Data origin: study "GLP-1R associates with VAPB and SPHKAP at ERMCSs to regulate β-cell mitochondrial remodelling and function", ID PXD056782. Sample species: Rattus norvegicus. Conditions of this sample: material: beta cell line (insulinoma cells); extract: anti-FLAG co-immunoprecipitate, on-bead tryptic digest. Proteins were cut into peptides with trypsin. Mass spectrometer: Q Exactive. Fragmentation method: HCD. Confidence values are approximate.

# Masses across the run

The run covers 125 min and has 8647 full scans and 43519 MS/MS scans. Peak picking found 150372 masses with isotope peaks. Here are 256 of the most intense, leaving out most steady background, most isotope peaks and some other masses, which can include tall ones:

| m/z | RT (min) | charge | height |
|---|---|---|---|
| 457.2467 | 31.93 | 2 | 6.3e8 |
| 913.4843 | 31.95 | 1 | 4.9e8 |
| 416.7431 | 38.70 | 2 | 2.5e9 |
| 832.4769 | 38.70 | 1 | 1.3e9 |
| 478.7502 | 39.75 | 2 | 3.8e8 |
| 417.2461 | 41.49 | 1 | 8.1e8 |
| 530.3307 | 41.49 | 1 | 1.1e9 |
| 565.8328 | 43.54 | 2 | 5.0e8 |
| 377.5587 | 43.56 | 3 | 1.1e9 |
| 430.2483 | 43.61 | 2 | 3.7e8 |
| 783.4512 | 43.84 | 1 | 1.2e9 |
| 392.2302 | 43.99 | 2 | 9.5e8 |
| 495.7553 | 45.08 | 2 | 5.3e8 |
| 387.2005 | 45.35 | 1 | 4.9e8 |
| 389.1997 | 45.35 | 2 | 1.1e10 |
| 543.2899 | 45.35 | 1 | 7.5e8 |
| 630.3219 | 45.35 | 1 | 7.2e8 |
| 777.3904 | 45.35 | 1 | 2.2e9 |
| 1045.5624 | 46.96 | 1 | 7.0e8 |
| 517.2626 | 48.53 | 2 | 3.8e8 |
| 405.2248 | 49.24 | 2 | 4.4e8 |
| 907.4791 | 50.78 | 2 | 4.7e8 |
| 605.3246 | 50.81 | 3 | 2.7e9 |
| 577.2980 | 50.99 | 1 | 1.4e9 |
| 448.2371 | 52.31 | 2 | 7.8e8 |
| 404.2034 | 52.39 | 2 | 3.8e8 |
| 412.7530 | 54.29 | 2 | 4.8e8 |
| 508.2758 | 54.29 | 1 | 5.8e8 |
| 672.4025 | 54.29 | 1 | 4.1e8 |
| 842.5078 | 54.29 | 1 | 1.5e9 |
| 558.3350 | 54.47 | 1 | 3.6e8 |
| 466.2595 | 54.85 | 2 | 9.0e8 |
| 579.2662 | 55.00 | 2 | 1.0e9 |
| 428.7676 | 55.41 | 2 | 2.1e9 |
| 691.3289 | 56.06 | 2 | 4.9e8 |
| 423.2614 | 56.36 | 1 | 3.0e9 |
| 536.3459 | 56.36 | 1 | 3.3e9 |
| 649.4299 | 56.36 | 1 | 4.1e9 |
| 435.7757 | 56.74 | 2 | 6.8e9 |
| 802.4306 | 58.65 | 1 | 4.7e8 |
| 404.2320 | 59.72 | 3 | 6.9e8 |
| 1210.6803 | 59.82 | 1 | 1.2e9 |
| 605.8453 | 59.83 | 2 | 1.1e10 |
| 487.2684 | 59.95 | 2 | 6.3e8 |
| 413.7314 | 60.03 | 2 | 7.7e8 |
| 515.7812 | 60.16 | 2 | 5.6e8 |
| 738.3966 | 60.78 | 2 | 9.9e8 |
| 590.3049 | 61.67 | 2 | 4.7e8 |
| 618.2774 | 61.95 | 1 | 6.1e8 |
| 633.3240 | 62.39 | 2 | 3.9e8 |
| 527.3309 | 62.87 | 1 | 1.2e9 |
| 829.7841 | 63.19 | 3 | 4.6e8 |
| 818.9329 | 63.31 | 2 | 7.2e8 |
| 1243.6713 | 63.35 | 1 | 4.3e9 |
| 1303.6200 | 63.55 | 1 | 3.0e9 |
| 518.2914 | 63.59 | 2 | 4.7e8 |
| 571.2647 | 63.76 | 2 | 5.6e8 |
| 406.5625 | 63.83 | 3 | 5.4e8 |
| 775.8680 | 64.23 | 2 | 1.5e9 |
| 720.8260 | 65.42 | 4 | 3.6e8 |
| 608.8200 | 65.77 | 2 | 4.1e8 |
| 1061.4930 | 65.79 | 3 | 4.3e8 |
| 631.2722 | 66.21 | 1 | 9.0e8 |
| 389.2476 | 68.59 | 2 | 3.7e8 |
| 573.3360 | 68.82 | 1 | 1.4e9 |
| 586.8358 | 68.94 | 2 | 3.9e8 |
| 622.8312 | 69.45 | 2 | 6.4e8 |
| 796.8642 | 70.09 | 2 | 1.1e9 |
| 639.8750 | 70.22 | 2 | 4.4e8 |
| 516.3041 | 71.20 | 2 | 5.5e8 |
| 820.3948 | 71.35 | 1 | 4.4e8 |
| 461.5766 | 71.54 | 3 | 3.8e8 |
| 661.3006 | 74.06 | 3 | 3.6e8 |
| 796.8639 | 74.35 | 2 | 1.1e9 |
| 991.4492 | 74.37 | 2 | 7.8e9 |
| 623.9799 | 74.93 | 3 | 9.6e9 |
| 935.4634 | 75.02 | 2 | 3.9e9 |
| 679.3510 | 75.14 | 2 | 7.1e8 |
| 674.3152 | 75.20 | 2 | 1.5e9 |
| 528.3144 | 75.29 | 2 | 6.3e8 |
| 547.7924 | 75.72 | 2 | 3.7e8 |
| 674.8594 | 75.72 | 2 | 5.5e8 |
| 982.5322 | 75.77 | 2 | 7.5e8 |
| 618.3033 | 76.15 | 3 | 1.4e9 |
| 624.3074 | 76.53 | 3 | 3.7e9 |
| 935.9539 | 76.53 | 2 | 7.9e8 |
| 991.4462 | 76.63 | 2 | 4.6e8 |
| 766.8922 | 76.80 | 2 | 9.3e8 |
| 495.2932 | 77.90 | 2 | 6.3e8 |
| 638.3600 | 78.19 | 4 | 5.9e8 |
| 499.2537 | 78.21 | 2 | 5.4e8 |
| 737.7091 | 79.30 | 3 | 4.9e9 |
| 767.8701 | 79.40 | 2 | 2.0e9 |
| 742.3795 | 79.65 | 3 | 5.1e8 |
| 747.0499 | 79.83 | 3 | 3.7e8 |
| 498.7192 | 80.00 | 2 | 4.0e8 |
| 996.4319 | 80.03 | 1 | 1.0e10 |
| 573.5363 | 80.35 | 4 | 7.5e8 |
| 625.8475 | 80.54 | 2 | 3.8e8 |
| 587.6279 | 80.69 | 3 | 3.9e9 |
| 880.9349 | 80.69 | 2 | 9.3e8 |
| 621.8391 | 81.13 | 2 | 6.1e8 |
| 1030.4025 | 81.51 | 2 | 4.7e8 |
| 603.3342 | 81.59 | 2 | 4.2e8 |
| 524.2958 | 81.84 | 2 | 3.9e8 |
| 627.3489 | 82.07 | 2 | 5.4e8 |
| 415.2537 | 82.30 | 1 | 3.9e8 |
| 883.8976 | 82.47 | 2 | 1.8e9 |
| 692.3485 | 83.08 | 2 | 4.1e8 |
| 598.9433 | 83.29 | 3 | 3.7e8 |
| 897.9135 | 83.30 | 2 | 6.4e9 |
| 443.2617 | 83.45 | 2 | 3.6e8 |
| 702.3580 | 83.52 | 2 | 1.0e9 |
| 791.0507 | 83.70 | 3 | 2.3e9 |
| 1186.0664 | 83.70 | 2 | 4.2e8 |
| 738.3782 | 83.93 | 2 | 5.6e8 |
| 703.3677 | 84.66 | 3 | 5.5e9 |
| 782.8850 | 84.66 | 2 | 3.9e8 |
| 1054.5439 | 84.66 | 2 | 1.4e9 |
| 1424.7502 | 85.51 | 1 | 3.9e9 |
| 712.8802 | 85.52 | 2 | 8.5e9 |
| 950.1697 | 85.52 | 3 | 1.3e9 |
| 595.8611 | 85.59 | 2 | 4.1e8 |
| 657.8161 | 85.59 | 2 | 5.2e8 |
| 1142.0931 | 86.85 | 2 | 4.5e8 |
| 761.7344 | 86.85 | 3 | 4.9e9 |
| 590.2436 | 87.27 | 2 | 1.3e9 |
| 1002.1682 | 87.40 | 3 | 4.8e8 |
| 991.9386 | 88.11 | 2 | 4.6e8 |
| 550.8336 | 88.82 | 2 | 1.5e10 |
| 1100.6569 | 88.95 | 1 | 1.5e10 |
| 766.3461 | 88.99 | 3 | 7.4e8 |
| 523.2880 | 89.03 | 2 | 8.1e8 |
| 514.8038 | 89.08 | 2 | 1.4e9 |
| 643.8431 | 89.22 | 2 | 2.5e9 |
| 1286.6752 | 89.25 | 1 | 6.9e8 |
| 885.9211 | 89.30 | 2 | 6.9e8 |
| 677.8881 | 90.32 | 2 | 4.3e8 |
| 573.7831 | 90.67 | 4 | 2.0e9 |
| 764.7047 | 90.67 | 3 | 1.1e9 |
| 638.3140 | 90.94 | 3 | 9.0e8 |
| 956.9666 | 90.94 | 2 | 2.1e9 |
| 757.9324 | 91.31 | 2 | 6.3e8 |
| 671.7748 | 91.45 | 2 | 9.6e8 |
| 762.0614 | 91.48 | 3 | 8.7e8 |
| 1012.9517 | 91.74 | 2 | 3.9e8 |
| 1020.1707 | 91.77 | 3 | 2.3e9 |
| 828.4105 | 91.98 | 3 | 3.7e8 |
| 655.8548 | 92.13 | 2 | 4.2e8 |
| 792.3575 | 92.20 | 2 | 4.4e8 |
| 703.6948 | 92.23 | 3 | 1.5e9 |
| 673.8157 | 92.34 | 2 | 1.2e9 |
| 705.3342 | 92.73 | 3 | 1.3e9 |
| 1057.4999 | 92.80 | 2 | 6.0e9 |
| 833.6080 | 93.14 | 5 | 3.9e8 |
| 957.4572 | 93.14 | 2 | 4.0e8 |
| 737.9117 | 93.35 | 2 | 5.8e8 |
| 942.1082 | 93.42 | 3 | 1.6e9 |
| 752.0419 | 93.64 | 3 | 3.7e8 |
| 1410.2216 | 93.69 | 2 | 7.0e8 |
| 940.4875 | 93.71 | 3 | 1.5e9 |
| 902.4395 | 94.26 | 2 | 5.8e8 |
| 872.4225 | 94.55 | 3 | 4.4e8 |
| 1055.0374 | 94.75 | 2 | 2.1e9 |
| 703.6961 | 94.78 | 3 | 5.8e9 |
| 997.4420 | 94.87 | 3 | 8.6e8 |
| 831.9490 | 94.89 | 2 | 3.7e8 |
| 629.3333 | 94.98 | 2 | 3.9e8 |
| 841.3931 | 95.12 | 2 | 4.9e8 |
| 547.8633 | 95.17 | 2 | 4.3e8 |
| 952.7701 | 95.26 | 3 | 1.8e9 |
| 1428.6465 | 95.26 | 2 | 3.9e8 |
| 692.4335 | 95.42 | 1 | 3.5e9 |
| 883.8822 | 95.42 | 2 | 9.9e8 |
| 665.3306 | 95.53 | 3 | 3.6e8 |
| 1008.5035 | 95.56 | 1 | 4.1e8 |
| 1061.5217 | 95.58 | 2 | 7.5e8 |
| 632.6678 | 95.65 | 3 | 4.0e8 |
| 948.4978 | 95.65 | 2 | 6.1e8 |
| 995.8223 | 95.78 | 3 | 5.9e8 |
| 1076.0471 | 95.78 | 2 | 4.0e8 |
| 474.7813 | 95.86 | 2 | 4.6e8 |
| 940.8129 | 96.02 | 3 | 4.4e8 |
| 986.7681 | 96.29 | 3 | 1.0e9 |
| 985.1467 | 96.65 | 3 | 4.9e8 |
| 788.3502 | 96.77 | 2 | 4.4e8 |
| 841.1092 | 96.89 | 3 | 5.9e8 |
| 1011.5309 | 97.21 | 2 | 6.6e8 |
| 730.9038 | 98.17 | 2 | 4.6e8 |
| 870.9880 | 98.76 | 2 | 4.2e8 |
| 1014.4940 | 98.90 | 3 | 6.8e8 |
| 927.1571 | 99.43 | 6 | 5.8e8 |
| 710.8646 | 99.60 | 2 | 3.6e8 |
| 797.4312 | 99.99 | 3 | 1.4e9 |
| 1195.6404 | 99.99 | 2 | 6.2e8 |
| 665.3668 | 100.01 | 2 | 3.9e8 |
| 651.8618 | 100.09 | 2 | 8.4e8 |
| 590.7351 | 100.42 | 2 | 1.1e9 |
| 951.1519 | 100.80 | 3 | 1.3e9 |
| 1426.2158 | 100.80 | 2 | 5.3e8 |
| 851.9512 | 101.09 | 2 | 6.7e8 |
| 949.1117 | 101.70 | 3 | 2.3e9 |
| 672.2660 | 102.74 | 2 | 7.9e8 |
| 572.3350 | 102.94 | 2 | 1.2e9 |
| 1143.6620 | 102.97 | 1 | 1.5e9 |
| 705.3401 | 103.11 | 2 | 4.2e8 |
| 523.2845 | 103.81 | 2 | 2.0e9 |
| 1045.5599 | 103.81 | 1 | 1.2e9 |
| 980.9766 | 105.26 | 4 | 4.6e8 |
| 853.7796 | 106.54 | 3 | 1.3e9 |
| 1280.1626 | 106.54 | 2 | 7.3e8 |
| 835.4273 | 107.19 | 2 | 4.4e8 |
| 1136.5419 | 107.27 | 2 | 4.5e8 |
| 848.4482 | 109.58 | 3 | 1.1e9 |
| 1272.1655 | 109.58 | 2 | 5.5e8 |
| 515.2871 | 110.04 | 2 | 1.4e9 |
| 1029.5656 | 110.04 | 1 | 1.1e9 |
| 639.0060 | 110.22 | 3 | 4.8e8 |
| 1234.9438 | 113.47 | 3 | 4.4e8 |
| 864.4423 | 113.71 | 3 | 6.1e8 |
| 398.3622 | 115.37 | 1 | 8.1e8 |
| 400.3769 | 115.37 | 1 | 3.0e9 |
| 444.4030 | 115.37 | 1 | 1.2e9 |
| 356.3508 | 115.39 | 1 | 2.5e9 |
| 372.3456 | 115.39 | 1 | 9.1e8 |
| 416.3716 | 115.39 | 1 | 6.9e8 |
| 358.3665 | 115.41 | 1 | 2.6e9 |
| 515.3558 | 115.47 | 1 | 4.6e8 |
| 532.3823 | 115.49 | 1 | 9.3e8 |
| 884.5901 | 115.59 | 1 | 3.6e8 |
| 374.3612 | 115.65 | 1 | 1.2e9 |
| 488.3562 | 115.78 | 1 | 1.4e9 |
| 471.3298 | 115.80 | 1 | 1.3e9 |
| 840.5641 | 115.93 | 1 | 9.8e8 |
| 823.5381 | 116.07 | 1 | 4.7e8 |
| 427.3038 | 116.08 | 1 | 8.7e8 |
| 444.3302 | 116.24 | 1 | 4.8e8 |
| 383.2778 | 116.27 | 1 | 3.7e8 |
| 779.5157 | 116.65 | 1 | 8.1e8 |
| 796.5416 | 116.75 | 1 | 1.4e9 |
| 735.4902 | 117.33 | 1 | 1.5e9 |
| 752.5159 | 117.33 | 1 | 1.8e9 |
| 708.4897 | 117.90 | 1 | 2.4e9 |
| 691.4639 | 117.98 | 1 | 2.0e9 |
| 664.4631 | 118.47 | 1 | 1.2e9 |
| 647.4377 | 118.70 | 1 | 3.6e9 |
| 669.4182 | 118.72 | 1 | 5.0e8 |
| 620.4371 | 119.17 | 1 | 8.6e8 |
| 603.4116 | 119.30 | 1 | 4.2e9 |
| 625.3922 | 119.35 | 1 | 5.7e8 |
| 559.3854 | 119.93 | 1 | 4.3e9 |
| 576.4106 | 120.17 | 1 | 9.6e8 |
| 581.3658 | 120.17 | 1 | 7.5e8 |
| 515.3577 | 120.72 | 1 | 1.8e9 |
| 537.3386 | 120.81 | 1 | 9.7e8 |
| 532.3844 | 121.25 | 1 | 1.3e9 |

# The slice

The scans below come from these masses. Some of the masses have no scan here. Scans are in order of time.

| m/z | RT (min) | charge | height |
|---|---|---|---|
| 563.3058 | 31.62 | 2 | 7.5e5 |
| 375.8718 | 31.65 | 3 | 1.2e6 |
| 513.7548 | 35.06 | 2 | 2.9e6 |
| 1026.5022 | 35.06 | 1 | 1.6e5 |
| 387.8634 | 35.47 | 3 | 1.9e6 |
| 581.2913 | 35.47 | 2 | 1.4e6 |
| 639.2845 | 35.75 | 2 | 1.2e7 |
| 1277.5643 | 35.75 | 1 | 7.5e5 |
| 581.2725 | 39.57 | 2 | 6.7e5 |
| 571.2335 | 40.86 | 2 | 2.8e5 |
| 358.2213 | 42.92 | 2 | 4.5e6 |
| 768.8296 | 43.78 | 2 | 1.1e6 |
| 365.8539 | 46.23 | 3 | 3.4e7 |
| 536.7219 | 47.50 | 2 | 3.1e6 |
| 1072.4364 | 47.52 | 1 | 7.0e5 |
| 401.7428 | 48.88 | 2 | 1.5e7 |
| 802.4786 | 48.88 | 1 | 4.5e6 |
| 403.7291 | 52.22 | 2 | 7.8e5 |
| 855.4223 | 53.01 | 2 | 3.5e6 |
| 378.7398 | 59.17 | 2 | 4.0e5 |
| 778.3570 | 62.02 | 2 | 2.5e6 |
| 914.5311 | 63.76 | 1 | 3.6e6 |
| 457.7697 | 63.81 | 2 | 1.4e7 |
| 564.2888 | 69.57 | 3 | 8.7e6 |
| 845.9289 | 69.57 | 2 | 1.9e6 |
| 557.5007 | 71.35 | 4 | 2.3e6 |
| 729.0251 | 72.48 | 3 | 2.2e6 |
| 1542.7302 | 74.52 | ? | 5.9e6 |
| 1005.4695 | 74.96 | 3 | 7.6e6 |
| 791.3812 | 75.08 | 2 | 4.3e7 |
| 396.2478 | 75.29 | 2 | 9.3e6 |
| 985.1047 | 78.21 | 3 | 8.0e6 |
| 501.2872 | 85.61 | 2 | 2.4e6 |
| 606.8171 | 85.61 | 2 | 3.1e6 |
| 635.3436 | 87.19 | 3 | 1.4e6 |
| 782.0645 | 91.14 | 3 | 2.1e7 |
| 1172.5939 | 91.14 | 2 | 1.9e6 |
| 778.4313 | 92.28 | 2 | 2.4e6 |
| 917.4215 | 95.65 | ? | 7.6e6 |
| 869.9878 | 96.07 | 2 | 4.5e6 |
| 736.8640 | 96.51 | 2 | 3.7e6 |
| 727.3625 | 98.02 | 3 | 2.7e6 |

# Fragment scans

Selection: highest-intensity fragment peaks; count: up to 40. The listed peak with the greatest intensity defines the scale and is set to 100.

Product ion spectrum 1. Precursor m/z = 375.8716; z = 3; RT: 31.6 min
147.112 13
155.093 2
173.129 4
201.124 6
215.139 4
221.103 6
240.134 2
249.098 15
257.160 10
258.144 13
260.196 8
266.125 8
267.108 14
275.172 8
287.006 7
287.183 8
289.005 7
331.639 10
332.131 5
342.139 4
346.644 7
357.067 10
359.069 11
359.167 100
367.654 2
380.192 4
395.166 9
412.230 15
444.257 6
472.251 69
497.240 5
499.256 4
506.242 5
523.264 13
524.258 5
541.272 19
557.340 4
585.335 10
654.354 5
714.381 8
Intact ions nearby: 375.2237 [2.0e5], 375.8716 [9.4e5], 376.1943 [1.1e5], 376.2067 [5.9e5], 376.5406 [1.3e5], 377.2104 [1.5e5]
Explained peaks: 147.112 y1, 275.172 y2, 412.230 y3, 541.272 y4, 654.354 y5, 359.167 b3, 472.251 b4, 585.335 b5, 714.381 b6, 257.160 y2-H2O, 258.144 y2-NH3, 523.264 y4-H2O, 342.139 b3-NH3, 444.257 a4, 557.340 a5, 249.098 internal EH-H2O, 266.125 internal HQ, 267.108 internal EH, 380.192 internal IEH, 395.166 internal EHQ
Best candidate: RSDLIEHQK (prob. 0.99)

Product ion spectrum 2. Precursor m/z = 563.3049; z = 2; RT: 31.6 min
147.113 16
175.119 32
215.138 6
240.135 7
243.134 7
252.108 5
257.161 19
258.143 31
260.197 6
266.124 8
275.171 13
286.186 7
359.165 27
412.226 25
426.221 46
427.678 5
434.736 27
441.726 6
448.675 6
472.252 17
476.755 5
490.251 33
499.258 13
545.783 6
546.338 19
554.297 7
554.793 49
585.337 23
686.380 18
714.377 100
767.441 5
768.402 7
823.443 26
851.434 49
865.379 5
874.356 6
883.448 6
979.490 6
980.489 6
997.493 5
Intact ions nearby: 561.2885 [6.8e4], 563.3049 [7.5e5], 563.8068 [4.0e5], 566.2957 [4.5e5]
Same neutral mass as scan 1, in a different charge state and at about the same time. Shared peaks include that scan's b3, b4, b5, b6, y1, y2 and y3.
Explained peaks: 147.113 y1, 275.171 y2, 412.226 y3, 767.441 y6, 359.165 b3, 472.252 b4, 585.337 b5, 714.377 b6, 851.434 b7, 426.221 b7^2, 979.490 b8, 490.251 b8^2, 257.161 y2-H2O, 258.143 y2-NH3, 686.380 a6, 823.443 a7, 554.297 precursor-H2O^2, 554.793 precursor-NH3^2, 215.138 internal IE-CO, 243.134 internal IE, 266.124 internal HQ, 980.489 b8+i
Best candidate: RSDLIEHQK (prob. 0.99)

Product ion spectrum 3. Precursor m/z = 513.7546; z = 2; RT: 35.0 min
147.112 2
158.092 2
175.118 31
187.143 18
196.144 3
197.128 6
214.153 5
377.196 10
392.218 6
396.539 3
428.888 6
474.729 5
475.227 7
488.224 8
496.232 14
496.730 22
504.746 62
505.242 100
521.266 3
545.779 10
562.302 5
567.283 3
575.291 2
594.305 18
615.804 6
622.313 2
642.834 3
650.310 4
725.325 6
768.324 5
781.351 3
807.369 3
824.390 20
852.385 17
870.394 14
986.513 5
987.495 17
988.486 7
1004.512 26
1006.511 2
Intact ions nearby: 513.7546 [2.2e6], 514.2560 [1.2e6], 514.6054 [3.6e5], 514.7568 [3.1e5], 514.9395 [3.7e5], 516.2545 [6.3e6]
Explained peaks: 175.118 y1, 377.196 y3, 521.266 b4, 650.310 b5, 781.351 b6, 852.385 b7, 158.092 y1-NH3, 488.224 y4-H2O, 768.324 y6-NH3, 214.153 a2, 622.313 a5, 824.390 a7, 504.746 precursor-H2O^2, 505.242 precursor-NH3^2
Best candidate: QLKEEMAR + a sodium ion in place of a proton (+21.982 Da) (site open) (prob. 0.90)

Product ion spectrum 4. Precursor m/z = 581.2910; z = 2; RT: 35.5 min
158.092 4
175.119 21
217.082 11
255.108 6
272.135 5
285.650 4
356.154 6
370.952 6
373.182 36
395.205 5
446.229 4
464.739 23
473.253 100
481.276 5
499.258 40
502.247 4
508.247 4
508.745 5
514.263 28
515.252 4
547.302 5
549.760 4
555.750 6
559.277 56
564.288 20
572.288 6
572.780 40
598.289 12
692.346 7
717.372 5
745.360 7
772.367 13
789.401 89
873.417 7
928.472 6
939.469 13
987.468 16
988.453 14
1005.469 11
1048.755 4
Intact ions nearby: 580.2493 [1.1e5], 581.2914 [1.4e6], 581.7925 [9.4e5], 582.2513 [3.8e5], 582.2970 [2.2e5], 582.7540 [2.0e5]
Explained peaks: 175.119 y1, 564.288 y4, 692.346 y5, 789.401 y6, 395.205 y6^2, 473.253 y7^2, 217.082 b2, 373.182 b3, 598.289 b5, 745.360 b6, 873.417 b7, 987.468 b8, 158.092 y1-NH3, 272.135 y2-NH3, 772.367 y6-NH3, 928.472 y7-NH3, 464.739 y7-NH3^2, 356.154 b3-NH3, 572.288 precursor-H2O^2, 572.780 precursor-NH3^2
Best candidate: TDRPQFQNR (prob. 0.99)

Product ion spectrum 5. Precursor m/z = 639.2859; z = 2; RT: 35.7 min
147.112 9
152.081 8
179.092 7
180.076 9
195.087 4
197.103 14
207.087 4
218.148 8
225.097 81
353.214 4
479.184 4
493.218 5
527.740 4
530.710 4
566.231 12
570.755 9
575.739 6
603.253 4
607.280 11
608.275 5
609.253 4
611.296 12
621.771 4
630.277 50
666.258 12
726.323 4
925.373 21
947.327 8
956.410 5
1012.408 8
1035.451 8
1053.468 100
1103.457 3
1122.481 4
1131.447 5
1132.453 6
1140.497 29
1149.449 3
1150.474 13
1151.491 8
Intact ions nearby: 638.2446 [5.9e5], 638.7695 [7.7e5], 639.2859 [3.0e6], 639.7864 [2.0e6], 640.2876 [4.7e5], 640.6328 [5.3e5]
Explained peaks: 147.112 y1, 218.148 y2, 611.296 y5, 726.323 y6, 956.410 y8, 1053.468 y9, 1140.497 y10, 570.755 y10^2, 225.097 b2, 947.327 b8, 530.710 b9^2, 1131.447 b10, 566.231 b10^2, 1035.451 y9-H2O, 1122.481 y10-H2O, 207.087 b2-H2O, 197.103 a2, 1103.457 a10, 630.277 precursor-H2O^2, 1132.453 b10+i
Best candidate: HSPTEDEEIAK and a sodium ion in place of a proton (+21.982 Da), position not fixed by the fragments (prob. 0.90)

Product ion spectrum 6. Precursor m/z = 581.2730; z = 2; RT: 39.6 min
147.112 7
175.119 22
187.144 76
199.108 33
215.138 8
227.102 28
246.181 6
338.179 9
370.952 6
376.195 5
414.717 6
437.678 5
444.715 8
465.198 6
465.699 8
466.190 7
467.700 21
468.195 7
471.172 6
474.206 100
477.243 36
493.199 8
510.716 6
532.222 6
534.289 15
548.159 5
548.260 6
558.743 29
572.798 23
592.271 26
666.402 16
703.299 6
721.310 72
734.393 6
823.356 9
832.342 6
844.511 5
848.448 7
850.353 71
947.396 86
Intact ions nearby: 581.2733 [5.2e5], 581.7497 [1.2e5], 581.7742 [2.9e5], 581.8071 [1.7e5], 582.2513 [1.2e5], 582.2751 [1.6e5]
Explained peaks: 175.119 y1, 376.195 y3, 477.243 y4, 592.271 y5, 721.310 y6, 850.353 y7, 947.396 y8, 474.206 y8^2, 215.138 b2, 703.299 y6-H2O, 832.342 y7-H2O, 465.198 y8-H2O^2, 465.699 y8-NH3^2, 187.144 a2, 199.108 internal PE-CO, 227.102 internal PE, 471.172 internal PEED
Best candidate: TLPEEDTSNR (prob. 0.99)

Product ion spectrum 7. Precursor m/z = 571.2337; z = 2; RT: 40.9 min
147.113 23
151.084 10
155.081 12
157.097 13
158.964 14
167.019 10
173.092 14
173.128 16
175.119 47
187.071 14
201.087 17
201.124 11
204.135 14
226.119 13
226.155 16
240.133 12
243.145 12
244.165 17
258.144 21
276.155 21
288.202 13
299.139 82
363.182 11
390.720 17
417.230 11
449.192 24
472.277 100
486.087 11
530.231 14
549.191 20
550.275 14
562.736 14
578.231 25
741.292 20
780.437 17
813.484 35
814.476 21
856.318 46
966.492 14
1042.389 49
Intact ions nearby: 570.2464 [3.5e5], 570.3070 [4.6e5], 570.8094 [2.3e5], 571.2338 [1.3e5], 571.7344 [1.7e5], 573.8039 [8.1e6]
Explained peaks: 175.119 y1, 449.192 y5, 578.231 y6, 741.292 y7, 856.318 y8, 1042.389 y10, 157.097 b2, 258.144 a3
Best candidate: VGEDYEGGGCR (prob. 0.99)

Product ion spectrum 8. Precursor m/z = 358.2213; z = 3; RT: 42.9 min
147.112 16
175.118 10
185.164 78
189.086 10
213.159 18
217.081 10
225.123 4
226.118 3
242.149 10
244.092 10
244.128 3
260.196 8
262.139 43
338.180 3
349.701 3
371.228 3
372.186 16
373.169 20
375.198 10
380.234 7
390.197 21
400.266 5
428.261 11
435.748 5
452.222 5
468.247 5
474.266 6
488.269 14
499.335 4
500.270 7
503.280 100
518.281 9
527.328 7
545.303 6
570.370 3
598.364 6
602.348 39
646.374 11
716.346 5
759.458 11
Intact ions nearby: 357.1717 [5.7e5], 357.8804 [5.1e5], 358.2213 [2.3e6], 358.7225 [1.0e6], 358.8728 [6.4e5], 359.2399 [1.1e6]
Explained peaks: 147.112 y1, 262.139 y2, 646.374 y6, 759.458 y7, 380.234 y7^2, 244.128 y2-H2O, 371.228 y7-H2O^2
Best candidate: KPSLTAVIDK isolated at M+1 (prob. 0.90); alternatively AQLLKEELK isolated at M+1 (prob. 0.05)

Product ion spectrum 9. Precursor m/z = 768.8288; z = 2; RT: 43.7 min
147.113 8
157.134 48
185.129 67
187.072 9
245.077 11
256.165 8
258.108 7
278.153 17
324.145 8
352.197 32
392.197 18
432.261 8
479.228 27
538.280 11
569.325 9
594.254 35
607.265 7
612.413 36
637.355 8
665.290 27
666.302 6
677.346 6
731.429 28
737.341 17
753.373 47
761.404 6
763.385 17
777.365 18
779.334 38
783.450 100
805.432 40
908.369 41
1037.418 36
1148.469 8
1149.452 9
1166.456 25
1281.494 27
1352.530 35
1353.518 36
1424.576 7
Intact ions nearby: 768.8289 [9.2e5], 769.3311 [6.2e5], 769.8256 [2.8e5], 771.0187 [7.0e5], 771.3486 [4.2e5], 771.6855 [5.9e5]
Explained peaks: 147.113 y1, 278.153 y2, 392.197 y3, 479.228 y4, 594.254 y5, 665.290 y6, 779.334 y7, 908.369 y8, 1037.418 y9, 1166.456 y10, 1281.494 y11, 1352.530 y12, 185.129 b2, 256.165 b3, 157.134 a2, 187.072 internal AD, 245.077 internal DE, 258.108 internal AAD
Best candidate: LAADEEENADSNMK (prob. 0.99)

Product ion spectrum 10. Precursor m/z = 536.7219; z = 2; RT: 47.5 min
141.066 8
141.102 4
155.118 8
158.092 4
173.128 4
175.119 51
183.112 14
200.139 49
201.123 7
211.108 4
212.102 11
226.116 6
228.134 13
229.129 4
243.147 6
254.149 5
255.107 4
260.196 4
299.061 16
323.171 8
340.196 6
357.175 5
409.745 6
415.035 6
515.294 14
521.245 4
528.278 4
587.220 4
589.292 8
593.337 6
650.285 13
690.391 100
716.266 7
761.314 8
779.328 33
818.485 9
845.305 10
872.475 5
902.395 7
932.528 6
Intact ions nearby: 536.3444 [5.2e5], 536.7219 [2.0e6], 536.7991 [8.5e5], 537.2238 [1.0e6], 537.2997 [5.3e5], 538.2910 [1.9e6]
Explained peaks: 175.119 y1, 587.220 y4, 716.266 y5, 845.305 y6, 228.134 b2, 357.175 b3, 158.092 y1-NH3, 211.108 b2-NH3, 200.139 a2
Best candidate: NLEENYC(diox)R (prob. 0.85)

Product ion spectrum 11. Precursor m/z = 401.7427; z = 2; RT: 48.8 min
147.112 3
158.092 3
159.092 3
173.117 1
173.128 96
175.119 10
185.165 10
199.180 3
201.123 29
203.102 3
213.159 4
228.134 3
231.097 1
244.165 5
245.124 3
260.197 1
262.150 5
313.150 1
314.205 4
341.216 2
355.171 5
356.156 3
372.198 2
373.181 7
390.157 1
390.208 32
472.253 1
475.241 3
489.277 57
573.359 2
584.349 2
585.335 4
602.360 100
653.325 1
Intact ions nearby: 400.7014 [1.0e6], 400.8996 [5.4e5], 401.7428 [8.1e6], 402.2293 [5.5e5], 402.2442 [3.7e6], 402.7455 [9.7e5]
Explained peaks: 175.119 y1, 262.150 y2, 390.208 y3, 489.277 y4, 602.360 y5, 201.123 b2, 314.205 b3, 158.092 y1-NH3, 245.124 y2-NH3, 372.198 y3-H2O, 373.181 y3-NH3, 472.253 y4-NH3, 584.349 y5-H2O, 585.335 y5-NH3, 173.128 a2, 185.165 internal LV-CO, 213.159 internal LV, 228.134 internal VQ, 341.216 internal LVQ
Best candidate: SLLVQSR (prob. 0.99)

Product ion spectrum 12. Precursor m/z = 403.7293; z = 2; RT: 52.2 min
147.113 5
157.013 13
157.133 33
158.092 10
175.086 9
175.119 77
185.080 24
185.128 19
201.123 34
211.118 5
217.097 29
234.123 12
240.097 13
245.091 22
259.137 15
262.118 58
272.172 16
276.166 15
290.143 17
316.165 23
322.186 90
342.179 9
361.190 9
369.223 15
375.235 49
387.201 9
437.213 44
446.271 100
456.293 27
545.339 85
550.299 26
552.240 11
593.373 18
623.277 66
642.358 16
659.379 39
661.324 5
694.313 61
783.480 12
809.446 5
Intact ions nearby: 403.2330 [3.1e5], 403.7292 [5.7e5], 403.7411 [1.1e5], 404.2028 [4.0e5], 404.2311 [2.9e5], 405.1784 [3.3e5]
Explained peaks: 175.119 y1, 276.166 y2, 375.235 y3, 446.271 y4, 545.339 y5, 659.379 y6, 262.118 b2, 361.190 b3, 158.092 y1-NH3, 259.137 y2-NH3, 642.358 y6-NH3, 245.091 b2-NH3, 234.123 a2, 201.123 internal VT
Best candidate: FNVAVTR (prob. 0.99)
Further peaks fit a co-eluting peptide: LAADDFR (2+), giving 185.128 b2, 322.186 y2, 437.213 y3, 552.240 y4, 623.277 y5, 694.313 y6

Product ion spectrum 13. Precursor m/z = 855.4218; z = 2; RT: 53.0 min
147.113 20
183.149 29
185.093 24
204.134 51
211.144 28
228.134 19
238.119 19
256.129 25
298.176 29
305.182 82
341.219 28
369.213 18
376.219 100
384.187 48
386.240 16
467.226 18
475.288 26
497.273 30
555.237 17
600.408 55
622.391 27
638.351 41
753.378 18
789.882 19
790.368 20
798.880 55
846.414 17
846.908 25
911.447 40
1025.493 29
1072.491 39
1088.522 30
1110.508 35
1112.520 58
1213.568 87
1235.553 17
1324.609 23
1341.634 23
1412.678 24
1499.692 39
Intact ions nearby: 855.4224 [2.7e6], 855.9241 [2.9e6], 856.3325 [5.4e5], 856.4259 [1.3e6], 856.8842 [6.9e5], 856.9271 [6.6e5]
Explained peaks: 147.113 y1, 204.134 y2, 305.182 y3, 376.219 y4, 475.288 y5, 638.351 y6, 753.378 y7, 911.447 y9, 1025.493 y10, 1112.520 y11, 1213.568 y12, 1341.634 y13, 1499.692 y15, 798.880 y16^2, 211.144 b2, 298.176 b3, 369.213 b4, 497.273 b5, 1072.491 b11, 1235.553 b12, 1324.609 y13-NH3, 790.368 y16-NH3^2, 183.149 a2, 341.219 a4, 846.414 precursor-H2O^2, 846.908 precursor-NH3^2, 185.093 internal PS, 238.119 internal PSA-H2O, 256.129 internal PSA, 384.187 internal PSAQ
Best candidate: LPSAQTSNGTDYVATGK (prob. 0.99)

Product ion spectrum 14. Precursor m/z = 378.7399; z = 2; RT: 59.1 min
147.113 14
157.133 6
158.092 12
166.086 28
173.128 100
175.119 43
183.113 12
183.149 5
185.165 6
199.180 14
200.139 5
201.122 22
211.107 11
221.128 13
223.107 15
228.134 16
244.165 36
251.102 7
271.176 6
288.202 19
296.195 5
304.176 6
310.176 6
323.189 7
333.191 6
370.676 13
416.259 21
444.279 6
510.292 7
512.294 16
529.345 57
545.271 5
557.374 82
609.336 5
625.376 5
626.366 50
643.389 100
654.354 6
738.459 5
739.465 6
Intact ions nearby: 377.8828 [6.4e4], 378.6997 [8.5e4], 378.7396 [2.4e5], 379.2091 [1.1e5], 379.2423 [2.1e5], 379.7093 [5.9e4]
Explained peaks: -
Best candidate: unidentified

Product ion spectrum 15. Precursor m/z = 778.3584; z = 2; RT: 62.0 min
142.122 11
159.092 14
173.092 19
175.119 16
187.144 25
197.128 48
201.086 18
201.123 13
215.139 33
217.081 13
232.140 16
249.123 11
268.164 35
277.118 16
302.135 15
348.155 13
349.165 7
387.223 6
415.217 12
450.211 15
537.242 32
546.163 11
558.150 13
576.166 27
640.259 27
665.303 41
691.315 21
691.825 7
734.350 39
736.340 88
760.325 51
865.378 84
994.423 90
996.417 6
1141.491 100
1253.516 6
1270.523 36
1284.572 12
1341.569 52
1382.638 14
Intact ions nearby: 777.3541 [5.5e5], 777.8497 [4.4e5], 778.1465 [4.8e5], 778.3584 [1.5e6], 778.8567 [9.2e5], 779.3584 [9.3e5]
Explained peaks: 175.119 y1, 349.165 y3, 450.211 y4, 537.242 y5, 665.303 y6, 736.340 y7, 865.378 y8, 994.423 y9, 1141.491 y10, 1270.523 y11, 1341.569 y12, 215.139 b2, 415.217 b4, 1253.516 y11-NH3, 197.128 b2-H2O, 268.164 b3-H2O, 187.144 a2, 387.223 a4, 173.092 internal TA, 201.086 internal AE, 249.123 internal EF-CO, 277.118 internal EF, 302.135 internal TAE, 348.155 internal AEF
Best candidate: LTAEFEEAQSTACR (prob. 0.99)

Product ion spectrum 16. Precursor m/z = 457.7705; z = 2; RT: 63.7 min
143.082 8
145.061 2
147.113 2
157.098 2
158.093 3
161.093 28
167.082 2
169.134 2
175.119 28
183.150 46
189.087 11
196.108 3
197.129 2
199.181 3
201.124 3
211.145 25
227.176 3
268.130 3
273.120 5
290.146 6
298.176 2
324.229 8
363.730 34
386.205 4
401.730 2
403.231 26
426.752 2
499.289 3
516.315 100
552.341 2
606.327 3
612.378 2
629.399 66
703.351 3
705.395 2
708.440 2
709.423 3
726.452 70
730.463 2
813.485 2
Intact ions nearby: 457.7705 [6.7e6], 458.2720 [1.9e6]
Explained peaks: 175.119 y1, 290.146 y2, 403.231 y3, 516.315 y4, 629.399 y5, 726.452 y6, 363.730 y6^2, 813.485 y7, 189.087 b2, 158.093 y1-NH3, 273.120 y2-NH3, 386.205 y3-NH3, 499.289 y4-NH3, 612.378 y5-NH3, 708.440 y6-H2O, 709.423 y6-NH3, 268.130 b3-H2O, 161.093 a2, 183.150 internal PL-CO, 199.181 internal LL-CO, 211.145 internal PL, 227.176 internal LL, 298.176 internal SPL, 324.229 internal PLL, 552.341 internal PLLLD
Best candidate: TSPLLLDR (prob. 0.99)

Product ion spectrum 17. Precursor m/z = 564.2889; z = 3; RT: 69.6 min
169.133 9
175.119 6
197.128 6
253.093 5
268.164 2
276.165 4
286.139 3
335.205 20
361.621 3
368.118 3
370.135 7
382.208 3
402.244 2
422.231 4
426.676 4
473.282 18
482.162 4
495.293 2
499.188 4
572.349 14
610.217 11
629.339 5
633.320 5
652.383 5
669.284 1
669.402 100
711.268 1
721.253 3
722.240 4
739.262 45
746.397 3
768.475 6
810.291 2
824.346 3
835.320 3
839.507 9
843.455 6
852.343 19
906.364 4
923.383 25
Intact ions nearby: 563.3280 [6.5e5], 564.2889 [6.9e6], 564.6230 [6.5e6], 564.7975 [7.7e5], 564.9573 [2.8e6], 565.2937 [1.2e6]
Explained peaks: 175.119 y1, 402.244 y3, 473.282 y4, 572.349 y5, 669.402 y6, 335.205 y6^2, 768.475 y7, 839.507 y8, 253.093 b2, 368.118 b3, 482.162 b4, 610.217 b5, 739.262 b6, 370.135 b6^2, 852.343 b7, 426.676 b7^2, 923.383 b8, 721.253 b6-H2O, 722.240 b6-NH3, 361.621 b6-NH3^2, 835.320 b7-NH3, 906.364 b8-NH3, 711.268 a6, 824.346 a7, 169.133 internal VP-CO, 197.128 internal VP, 268.164 internal AVP, 382.208 internal PVAN, 495.293 internal PVANL
Best candidate: DHDNQEIAVPVANLR (prob. 0.99)

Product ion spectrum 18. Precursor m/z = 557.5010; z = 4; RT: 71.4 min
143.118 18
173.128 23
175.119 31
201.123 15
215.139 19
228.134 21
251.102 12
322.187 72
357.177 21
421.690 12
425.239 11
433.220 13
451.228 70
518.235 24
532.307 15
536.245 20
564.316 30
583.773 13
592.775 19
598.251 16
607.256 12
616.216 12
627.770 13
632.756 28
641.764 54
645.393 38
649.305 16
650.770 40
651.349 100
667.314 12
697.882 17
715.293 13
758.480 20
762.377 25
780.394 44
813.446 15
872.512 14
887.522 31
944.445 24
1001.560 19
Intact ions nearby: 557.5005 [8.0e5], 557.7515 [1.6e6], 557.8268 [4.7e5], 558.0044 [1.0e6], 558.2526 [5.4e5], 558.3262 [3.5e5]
Explained peaks: 175.119 y1, 322.187 y2, 451.228 y3, 564.316 y4, 651.349 y5, 780.394 y6, 607.256 b10^2, 650.770 b11^2, 433.220 y3-H2O, 762.377 y6-H2O, 536.245 b5-H3PO4, 616.216 b5-H2O, 598.251 b10-H2O^2, 641.764 b11-H2O^2, 715.293 b12-H2O^2, 215.139 a2, 173.128 internal LS-CO, 201.123 internal LS, 667.314 internal PPRDNS
Best candidate: ELSHS(ph)PPRDNSFESLEFR (prob. 0.55); alternatively ELS(ph)HSPPRDNSFESLEFR (prob. 0.35)

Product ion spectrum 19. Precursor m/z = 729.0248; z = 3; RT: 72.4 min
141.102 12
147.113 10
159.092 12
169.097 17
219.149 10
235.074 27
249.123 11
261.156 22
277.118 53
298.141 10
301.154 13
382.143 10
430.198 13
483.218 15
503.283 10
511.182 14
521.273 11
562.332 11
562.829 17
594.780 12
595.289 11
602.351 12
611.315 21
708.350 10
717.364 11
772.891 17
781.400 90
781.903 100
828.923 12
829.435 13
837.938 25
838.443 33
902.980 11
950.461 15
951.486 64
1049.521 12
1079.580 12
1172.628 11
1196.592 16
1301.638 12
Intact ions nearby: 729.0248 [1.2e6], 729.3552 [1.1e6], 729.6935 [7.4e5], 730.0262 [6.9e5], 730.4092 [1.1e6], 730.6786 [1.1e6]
Explained peaks: 147.113 y1, 261.156 y2, 503.283 y4, 602.351 y5, 951.486 y8, 1079.580 y9, 781.400 y14^2, 837.938 y15^2, 235.074 b2, 382.143 b3, 511.182 b4, 772.891 y14-NH3^2, 829.435 y15-NH3^2, 141.102 internal PA-CO, 169.097 internal PA, 249.123 internal FE-CO, 277.118 internal FE, 298.141 internal PAE, 483.218 internal PAENA, 611.315 internal PAENAK, 781.903 y14^2+i, 838.443 y15^2+i
Best candidate: C(diox)VFELPAENAKPHDVEINK (prob. 0.90)

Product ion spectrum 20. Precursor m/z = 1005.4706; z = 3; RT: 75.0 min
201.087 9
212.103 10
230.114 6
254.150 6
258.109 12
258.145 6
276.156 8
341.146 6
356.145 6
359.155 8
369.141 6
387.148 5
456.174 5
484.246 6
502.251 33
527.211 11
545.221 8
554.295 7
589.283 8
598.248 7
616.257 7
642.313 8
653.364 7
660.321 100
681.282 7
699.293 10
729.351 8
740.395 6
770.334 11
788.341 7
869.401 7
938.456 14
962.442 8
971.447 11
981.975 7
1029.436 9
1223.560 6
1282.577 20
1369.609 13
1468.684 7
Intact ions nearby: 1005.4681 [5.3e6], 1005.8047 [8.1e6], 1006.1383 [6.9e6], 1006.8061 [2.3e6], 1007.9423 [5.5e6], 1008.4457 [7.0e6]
Explained peaks: -
Best candidate: no confident match

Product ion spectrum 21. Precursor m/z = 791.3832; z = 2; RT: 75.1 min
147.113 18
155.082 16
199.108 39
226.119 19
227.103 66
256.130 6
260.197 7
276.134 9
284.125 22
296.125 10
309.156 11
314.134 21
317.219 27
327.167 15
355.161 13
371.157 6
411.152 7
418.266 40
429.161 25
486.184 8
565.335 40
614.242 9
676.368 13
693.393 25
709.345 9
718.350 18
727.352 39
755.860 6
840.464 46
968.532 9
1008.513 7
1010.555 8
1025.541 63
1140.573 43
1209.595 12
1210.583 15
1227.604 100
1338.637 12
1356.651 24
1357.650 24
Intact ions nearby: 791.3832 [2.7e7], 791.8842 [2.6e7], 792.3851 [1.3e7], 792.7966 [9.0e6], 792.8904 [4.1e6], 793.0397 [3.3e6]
Explained peaks: 147.113 y1, 260.197 y2, 317.219 y3, 418.266 y4, 565.335 y5, 693.393 y6, 840.464 y7, 1025.541 y9, 1140.573 y10, 1227.604 y11, 1356.651 y12, 727.352 y13^2, 755.860 y14^2, 226.119 b3, 355.161 b4, 614.242 b7, 676.368 y6-NH3, 1008.513 y9-NH3, 1209.595 y11-H2O, 1210.583 y11-NH3, 1338.637 y12-H2O, 718.350 y13-H2O^2, 327.167 a4, 155.082 internal GP, 199.108 internal PE-CO, 227.103 internal PE, 276.134 internal QF, 284.125 internal GPE, 296.125 internal PES-H2O, 314.134 internal PES, 371.157 internal GPES, 429.161 internal PESD, 486.184 internal PESDG, 1357.650 y12+i
Best candidate: AGPESDGQFQFTGIK (prob. 0.99)

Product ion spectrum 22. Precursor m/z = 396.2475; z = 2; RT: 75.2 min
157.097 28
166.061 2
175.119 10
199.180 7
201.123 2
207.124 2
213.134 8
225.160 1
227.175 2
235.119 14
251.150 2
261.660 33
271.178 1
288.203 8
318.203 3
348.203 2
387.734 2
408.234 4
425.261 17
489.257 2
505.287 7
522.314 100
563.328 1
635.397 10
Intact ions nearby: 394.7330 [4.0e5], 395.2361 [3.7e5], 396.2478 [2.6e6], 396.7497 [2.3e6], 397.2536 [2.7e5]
Explained peaks: 175.119 y1, 288.203 y2, 425.261 y3, 522.314 y4, 261.660 y4^2, 635.397 y5, 318.203 y5^2, 157.097 b2, 271.178 y2-NH3, 408.234 y3-NH3, 505.287 y4-NH3, 387.734 precursor-NH3^2, 207.124 internal PH-CO, 235.119 internal PH, 251.150 internal HI, 348.203 internal IPH
Best candidate: VGIPHIR (prob. 0.99)

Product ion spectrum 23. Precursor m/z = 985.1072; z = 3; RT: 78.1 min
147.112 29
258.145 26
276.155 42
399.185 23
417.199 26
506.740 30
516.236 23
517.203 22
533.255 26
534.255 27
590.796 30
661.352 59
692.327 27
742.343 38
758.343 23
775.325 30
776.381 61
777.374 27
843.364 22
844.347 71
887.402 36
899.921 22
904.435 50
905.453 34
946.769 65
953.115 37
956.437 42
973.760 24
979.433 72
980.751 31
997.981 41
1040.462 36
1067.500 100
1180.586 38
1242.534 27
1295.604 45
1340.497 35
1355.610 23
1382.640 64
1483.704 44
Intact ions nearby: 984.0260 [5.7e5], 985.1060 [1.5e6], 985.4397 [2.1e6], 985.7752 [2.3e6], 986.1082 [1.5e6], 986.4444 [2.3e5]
Explained peaks: 147.112 y1, 276.155 y2, 258.145 b2, 516.236 b4, 979.433 b17^2, 517.203 y9-H2O^2, 843.364 b7-NH3
Best candidate: EKEEKESDDKPEIEDVGSDEEEEEK isolated at M+2 (prob. 0.45)

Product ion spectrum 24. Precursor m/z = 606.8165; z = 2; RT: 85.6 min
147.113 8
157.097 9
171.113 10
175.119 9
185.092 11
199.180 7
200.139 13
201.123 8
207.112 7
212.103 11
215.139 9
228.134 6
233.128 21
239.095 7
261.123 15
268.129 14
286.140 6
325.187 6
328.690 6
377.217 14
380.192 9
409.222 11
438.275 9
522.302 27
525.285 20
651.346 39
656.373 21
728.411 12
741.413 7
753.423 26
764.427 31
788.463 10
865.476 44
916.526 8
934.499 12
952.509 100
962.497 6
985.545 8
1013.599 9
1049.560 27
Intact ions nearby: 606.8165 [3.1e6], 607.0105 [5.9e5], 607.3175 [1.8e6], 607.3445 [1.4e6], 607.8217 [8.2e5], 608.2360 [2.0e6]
Explained peaks: 175.119 y1, 409.222 y3, 522.302 y4, 651.346 y5, 764.427 y6, 865.476 y7, 952.509 y8, 1049.560 y9, 525.285 y9^2, 261.123 b2, 934.499 y8-H2O, 233.128 a2, 157.097 internal PS-CO, 185.092 internal PS, 215.139 internal TL, 268.129 internal PST-H2O, 286.140 internal PST
Best candidate: YPSTLELFSR (prob. 0.99)

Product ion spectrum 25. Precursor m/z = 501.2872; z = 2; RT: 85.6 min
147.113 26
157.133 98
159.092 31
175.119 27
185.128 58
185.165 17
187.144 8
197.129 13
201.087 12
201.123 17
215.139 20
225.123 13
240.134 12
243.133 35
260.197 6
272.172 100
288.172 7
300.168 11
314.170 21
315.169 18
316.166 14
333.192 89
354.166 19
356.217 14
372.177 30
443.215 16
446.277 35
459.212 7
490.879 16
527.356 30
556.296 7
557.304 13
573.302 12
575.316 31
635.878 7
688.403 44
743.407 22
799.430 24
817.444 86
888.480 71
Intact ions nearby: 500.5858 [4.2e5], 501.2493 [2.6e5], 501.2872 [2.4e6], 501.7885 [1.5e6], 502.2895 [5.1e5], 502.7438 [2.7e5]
Explained peaks: 147.113 y1, 333.192 y2, 446.277 y3, 575.316 y4, 688.403 y5, 817.444 y6, 888.480 y7, 185.128 b2, 314.170 b3, 556.296 b5, 316.166 y2-NH3, 557.304 y4-H2O, 799.430 y6-H2O, 157.133 a2, 201.087 internal AE, 215.139 internal EL-CO, 225.123 internal EL-H2O, 243.133 internal EL, 300.168 internal LW, 354.166 internal ELE-H2O, 356.217 internal LEL, 372.177 internal ELE, 443.215 internal AELE, 159.092 immonium W
Best candidate: LAELELWK (prob. 0.99)

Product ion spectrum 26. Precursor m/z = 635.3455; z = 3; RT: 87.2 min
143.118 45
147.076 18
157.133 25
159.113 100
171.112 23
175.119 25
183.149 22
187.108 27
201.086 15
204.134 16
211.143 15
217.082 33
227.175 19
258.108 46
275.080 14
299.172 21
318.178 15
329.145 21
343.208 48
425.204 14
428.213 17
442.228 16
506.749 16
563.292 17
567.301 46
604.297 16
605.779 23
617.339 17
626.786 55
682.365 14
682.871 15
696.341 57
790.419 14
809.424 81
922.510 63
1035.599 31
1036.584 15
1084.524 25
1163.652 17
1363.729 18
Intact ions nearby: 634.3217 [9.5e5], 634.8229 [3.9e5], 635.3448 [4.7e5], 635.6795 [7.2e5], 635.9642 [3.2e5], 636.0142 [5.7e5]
Explained peaks: 175.119 y1, 343.208 y3, 567.301 y5, 696.341 y6, 809.424 y7, 922.510 y8, 1035.599 y9, 1163.652 y10, 1363.729 y12, 682.365 y12^2, 171.112 b2, 299.172 b3, 428.213 b4, 143.118 a2, 201.086 internal AE, 217.082 internal ES, 227.175 internal LL, 258.108 internal QE, 329.145 internal AEQ, 442.228 internal QEIA, 682.871 y12^2+i
Best candidate: AVQEIAEQLLLESHPAR (prob. 0.99)

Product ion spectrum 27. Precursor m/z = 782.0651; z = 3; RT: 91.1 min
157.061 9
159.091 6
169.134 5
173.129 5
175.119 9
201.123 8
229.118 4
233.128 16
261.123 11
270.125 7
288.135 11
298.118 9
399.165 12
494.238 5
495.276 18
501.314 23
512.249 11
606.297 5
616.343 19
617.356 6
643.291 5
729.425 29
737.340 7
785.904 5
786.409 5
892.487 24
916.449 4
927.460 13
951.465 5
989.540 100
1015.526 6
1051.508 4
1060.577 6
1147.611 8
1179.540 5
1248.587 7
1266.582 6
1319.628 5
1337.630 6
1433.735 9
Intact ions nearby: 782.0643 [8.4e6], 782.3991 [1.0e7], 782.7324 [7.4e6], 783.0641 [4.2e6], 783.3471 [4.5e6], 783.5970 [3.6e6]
Explained peaks: 175.119 y1, 501.314 y4, 616.343 y5, 729.425 y6, 892.487 y7, 989.540 y8, 495.276 y8^2, 1060.577 y9, 1147.611 y10, 1433.735 y13, 785.904 y14^2, 298.118 b2-H2O, 399.165 b3-H2O, 512.249 b4-H2O, 643.291 b5-H2O, 1051.508 b9-H2O, 1266.582 b11-H2O, 1337.630 b12-H2O, 288.135 a2, 201.123 internal ID-CO, 229.118 internal ID, 233.128 internal PY-CO, 261.123 internal PY, 159.091 immonium W, 786.409 y14^2+i
Best candidate: EWTLMLHGTQSAPYIDQVVR (prob. 0.99)

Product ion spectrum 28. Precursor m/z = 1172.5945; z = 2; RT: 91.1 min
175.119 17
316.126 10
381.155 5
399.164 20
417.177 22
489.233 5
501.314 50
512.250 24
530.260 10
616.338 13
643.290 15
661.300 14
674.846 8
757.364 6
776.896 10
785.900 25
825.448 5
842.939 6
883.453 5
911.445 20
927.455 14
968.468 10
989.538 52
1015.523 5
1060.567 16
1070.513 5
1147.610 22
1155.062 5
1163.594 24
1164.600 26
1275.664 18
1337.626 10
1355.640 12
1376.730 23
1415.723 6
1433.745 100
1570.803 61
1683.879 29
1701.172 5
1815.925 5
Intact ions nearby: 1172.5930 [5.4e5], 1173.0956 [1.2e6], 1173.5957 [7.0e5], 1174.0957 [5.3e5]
The same neutral mass as scan 27, at another charge and at about the same time. Recurring here: scan 27's y1, y4, y5, y8, y9, y10, y13 and y14^2.
Explained peaks: 175.119 y1, 501.314 y4, 616.338 y5, 989.538 y8, 1060.567 y9, 1147.610 y10, 1275.664 y11, 1376.730 y12, 1433.745 y13, 1570.803 y14, 785.900 y14^2, 1683.879 y15, 316.126 b2, 417.177 b3, 530.260 b4, 661.300 b5, 911.445 b7, 968.468 b8, 1355.640 b12, 1415.723 y13-H2O, 776.896 y14-H2O^2, 399.164 b3-H2O, 512.250 b4-H2O, 643.290 b5-H2O, 1337.626 b12-H2O, 883.453 a7, 1163.594 precursor-H2O^2, 489.233 internal PYID
Best candidate: EWTLMLHGTQSAPYIDQVVR (prob. 0.99)

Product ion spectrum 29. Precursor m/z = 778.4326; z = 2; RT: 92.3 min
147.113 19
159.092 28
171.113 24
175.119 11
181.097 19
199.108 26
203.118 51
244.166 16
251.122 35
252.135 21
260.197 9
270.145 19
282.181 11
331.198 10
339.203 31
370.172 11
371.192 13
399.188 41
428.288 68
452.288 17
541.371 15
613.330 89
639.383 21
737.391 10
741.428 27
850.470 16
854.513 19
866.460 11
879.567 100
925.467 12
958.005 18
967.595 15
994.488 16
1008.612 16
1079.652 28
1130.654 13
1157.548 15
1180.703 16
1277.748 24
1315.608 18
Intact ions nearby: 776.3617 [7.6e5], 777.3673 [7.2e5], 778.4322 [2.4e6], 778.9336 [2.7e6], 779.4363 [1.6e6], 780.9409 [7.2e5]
Explained peaks: 147.113 y1, 260.197 y2, 428.288 y4, 541.371 y5, 879.567 y8, 1008.612 y9, 1079.652 y10, 1180.703 y11, 1277.748 y12, 639.383 y12^2, 251.122 a2, 252.135 internal PTA-H2O, 270.145 internal PTA, 282.181 internal LPA, 339.203 internal PLQ, 399.188 internal PTAE, 452.288 internal PLQL
Best candidate: FMPTAEPLQLPAIK (prob. 0.99)

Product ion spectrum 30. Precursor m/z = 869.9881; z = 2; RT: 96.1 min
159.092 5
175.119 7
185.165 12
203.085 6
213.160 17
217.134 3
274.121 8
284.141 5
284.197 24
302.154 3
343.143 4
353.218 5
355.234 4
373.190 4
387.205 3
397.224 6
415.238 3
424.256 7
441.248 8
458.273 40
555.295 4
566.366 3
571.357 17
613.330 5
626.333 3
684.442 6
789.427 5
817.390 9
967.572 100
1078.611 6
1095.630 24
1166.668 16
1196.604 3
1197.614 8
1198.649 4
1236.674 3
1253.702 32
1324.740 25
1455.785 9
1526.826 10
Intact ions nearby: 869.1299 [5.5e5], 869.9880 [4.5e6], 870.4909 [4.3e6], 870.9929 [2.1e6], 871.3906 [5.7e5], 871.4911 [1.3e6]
Explained peaks: 175.119 y1, 458.273 y4, 571.357 y5, 684.442 y6, 967.572 y8, 1095.630 y9, 1166.668 y10, 1253.702 y11, 1324.740 y12, 1455.785 y13, 1526.826 y14, 213.160 b2, 284.197 b3, 415.238 b4, 441.248 y4-NH3, 1078.611 y9-NH3, 1236.674 y11-NH3, 397.224 b4-H2O, 555.295 b6-H2O, 626.333 b7-H2O, 185.165 a2, 203.085 internal AM, 274.121 internal AMA, 284.141 internal PW, 302.154 internal VAM, 373.190 internal VAMA, 159.092 immonium W
Best candidate: LVAMASAQPWLLPSVR (prob. 0.99)

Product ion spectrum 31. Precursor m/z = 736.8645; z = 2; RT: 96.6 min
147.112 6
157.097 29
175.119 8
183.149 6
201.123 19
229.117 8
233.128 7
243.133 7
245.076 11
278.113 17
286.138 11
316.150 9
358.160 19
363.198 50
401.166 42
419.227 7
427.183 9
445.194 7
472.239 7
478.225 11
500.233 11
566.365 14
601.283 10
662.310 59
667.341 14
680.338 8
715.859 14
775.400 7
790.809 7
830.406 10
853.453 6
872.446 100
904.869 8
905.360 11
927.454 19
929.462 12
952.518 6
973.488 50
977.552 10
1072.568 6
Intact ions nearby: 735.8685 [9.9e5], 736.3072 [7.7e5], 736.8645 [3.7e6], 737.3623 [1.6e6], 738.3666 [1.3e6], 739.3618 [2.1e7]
Explained peaks: 175.119 y1, 363.198 y3, 478.225 y4, 662.310 y6, 775.400 y7, 872.446 y8, 973.488 y9, 1072.568 y10, 157.097 b1, 286.138 b2, 401.166 b3, 500.233 b4, 601.283 b5, 472.239 a4, 201.123 internal VT, 245.076 internal ED, 316.150 internal DVT, 445.194 internal EDVT
Best candidate: (carb)-IEDVTPIPSDSTR (prob. 0.90)

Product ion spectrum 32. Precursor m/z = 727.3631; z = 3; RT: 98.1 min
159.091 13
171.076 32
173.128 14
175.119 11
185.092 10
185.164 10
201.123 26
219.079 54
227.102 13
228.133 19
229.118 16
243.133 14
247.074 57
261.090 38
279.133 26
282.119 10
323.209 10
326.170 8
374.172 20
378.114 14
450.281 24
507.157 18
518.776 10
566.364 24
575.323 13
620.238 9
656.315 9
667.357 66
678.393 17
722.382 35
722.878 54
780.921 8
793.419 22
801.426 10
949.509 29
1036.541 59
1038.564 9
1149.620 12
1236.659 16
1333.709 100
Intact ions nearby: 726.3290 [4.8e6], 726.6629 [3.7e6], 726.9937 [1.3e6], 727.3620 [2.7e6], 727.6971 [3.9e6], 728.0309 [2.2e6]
Explained peaks: 175.119 y1, 450.281 y3, 678.393 y5, 793.419 y6, 949.509 y8, 1036.541 y9, 518.776 y9^2, 1149.620 y10, 1236.659 y11, 1333.709 y12, 667.357 y12^2, 780.921 y14^2, 247.074 b2, 378.114 b3, 507.157 b4, 620.238 b5, 722.382 y13-H2O^2, 722.878 y13-NH3^2, 219.079 a2, 173.128 internal SI-CO, 185.092 internal PS, 201.123 internal SI, 228.133 internal VQ, 229.118 internal DL, 243.133 internal EL, 261.090 internal ME, 374.172 internal MEL
Best candidate: DMMELVQPSISGVDLDKFR (prob. 0.99)

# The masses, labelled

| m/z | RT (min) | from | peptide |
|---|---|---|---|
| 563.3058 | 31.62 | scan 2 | RSDLIEHQK |
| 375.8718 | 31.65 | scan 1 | RSDLIEHQK |
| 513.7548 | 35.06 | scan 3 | QLKEEMAR, carrying a sodium ion in place of a proton (+21.982 Da) at an undetermined site |
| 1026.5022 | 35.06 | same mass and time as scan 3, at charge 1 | QLKEEMAR plus a sodium ion in place of a proton (+21.982 Da), site not determined |
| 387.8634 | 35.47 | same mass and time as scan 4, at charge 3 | TDRPQFQNR |
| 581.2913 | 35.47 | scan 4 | TDRPQFQNR |
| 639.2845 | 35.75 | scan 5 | HSPTEDEEIAK plus a sodium ion in place of a proton (+21.982 Da), site not determined |
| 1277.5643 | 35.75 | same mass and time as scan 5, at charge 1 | HSPTEDEEIAK with a sodium ion in place of a proton (+21.982 Da) (unlocalised) |
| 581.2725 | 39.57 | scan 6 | TLPEEDTSNR |
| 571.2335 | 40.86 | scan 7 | VGEDYEGGGCR |
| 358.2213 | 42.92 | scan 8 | KPSLTAVIDK isolated at M+1 |
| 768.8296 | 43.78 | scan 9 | LAADEEENADSNMK |
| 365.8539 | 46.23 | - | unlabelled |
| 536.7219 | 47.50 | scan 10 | NLEENYC(diox)R |
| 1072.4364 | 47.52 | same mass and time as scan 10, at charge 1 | NLEENYC(diox)R |
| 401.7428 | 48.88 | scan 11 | SLLVQSR |
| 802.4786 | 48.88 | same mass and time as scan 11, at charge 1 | SLLVQSR |
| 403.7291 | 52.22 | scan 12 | FNVAVTR |
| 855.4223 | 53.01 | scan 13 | LPSAQTSNGTDYVATGK |
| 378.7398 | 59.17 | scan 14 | unlabelled |
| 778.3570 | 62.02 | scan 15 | LTAEFEEAQSTACR |
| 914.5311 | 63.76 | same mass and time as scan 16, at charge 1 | TSPLLLDR |
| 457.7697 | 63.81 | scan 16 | TSPLLLDR |
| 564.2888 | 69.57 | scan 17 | DHDNQEIAVPVANLR |
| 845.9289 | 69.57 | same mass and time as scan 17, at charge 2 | DHDNQEIAVPVANLR |
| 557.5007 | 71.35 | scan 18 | ELSHS(ph)PPRDNSFESLEFR (site uncertain) |
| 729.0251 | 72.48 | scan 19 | C(diox)VFELPAENAKPHDVEINK |
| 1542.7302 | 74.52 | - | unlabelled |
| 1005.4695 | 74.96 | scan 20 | unlabelled |
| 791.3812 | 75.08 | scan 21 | AGPESDGQFQFTGIK |
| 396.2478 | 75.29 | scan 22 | VGIPHIR |
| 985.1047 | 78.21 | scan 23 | EKEEKESDDKPEIEDVGSDEEEEEK isolated at M+2 (only a guess) |
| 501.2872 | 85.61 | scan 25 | LAELELWK |
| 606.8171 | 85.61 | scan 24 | YPSTLELFSR |
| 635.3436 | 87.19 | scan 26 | AVQEIAEQLLLESHPAR |
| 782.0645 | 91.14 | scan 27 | EWTLMLHGTQSAPYIDQVVR |
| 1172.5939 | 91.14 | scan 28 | EWTLMLHGTQSAPYIDQVVR |
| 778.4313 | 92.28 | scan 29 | FMPTAEPLQLPAIK |
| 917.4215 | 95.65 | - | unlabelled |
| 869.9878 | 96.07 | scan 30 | LVAMASAQPWLLPSVR |
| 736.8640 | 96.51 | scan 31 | (carb)-IEDVTPIPSDSTR |
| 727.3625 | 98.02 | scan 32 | DMMELVQPSISGVDLDKFR |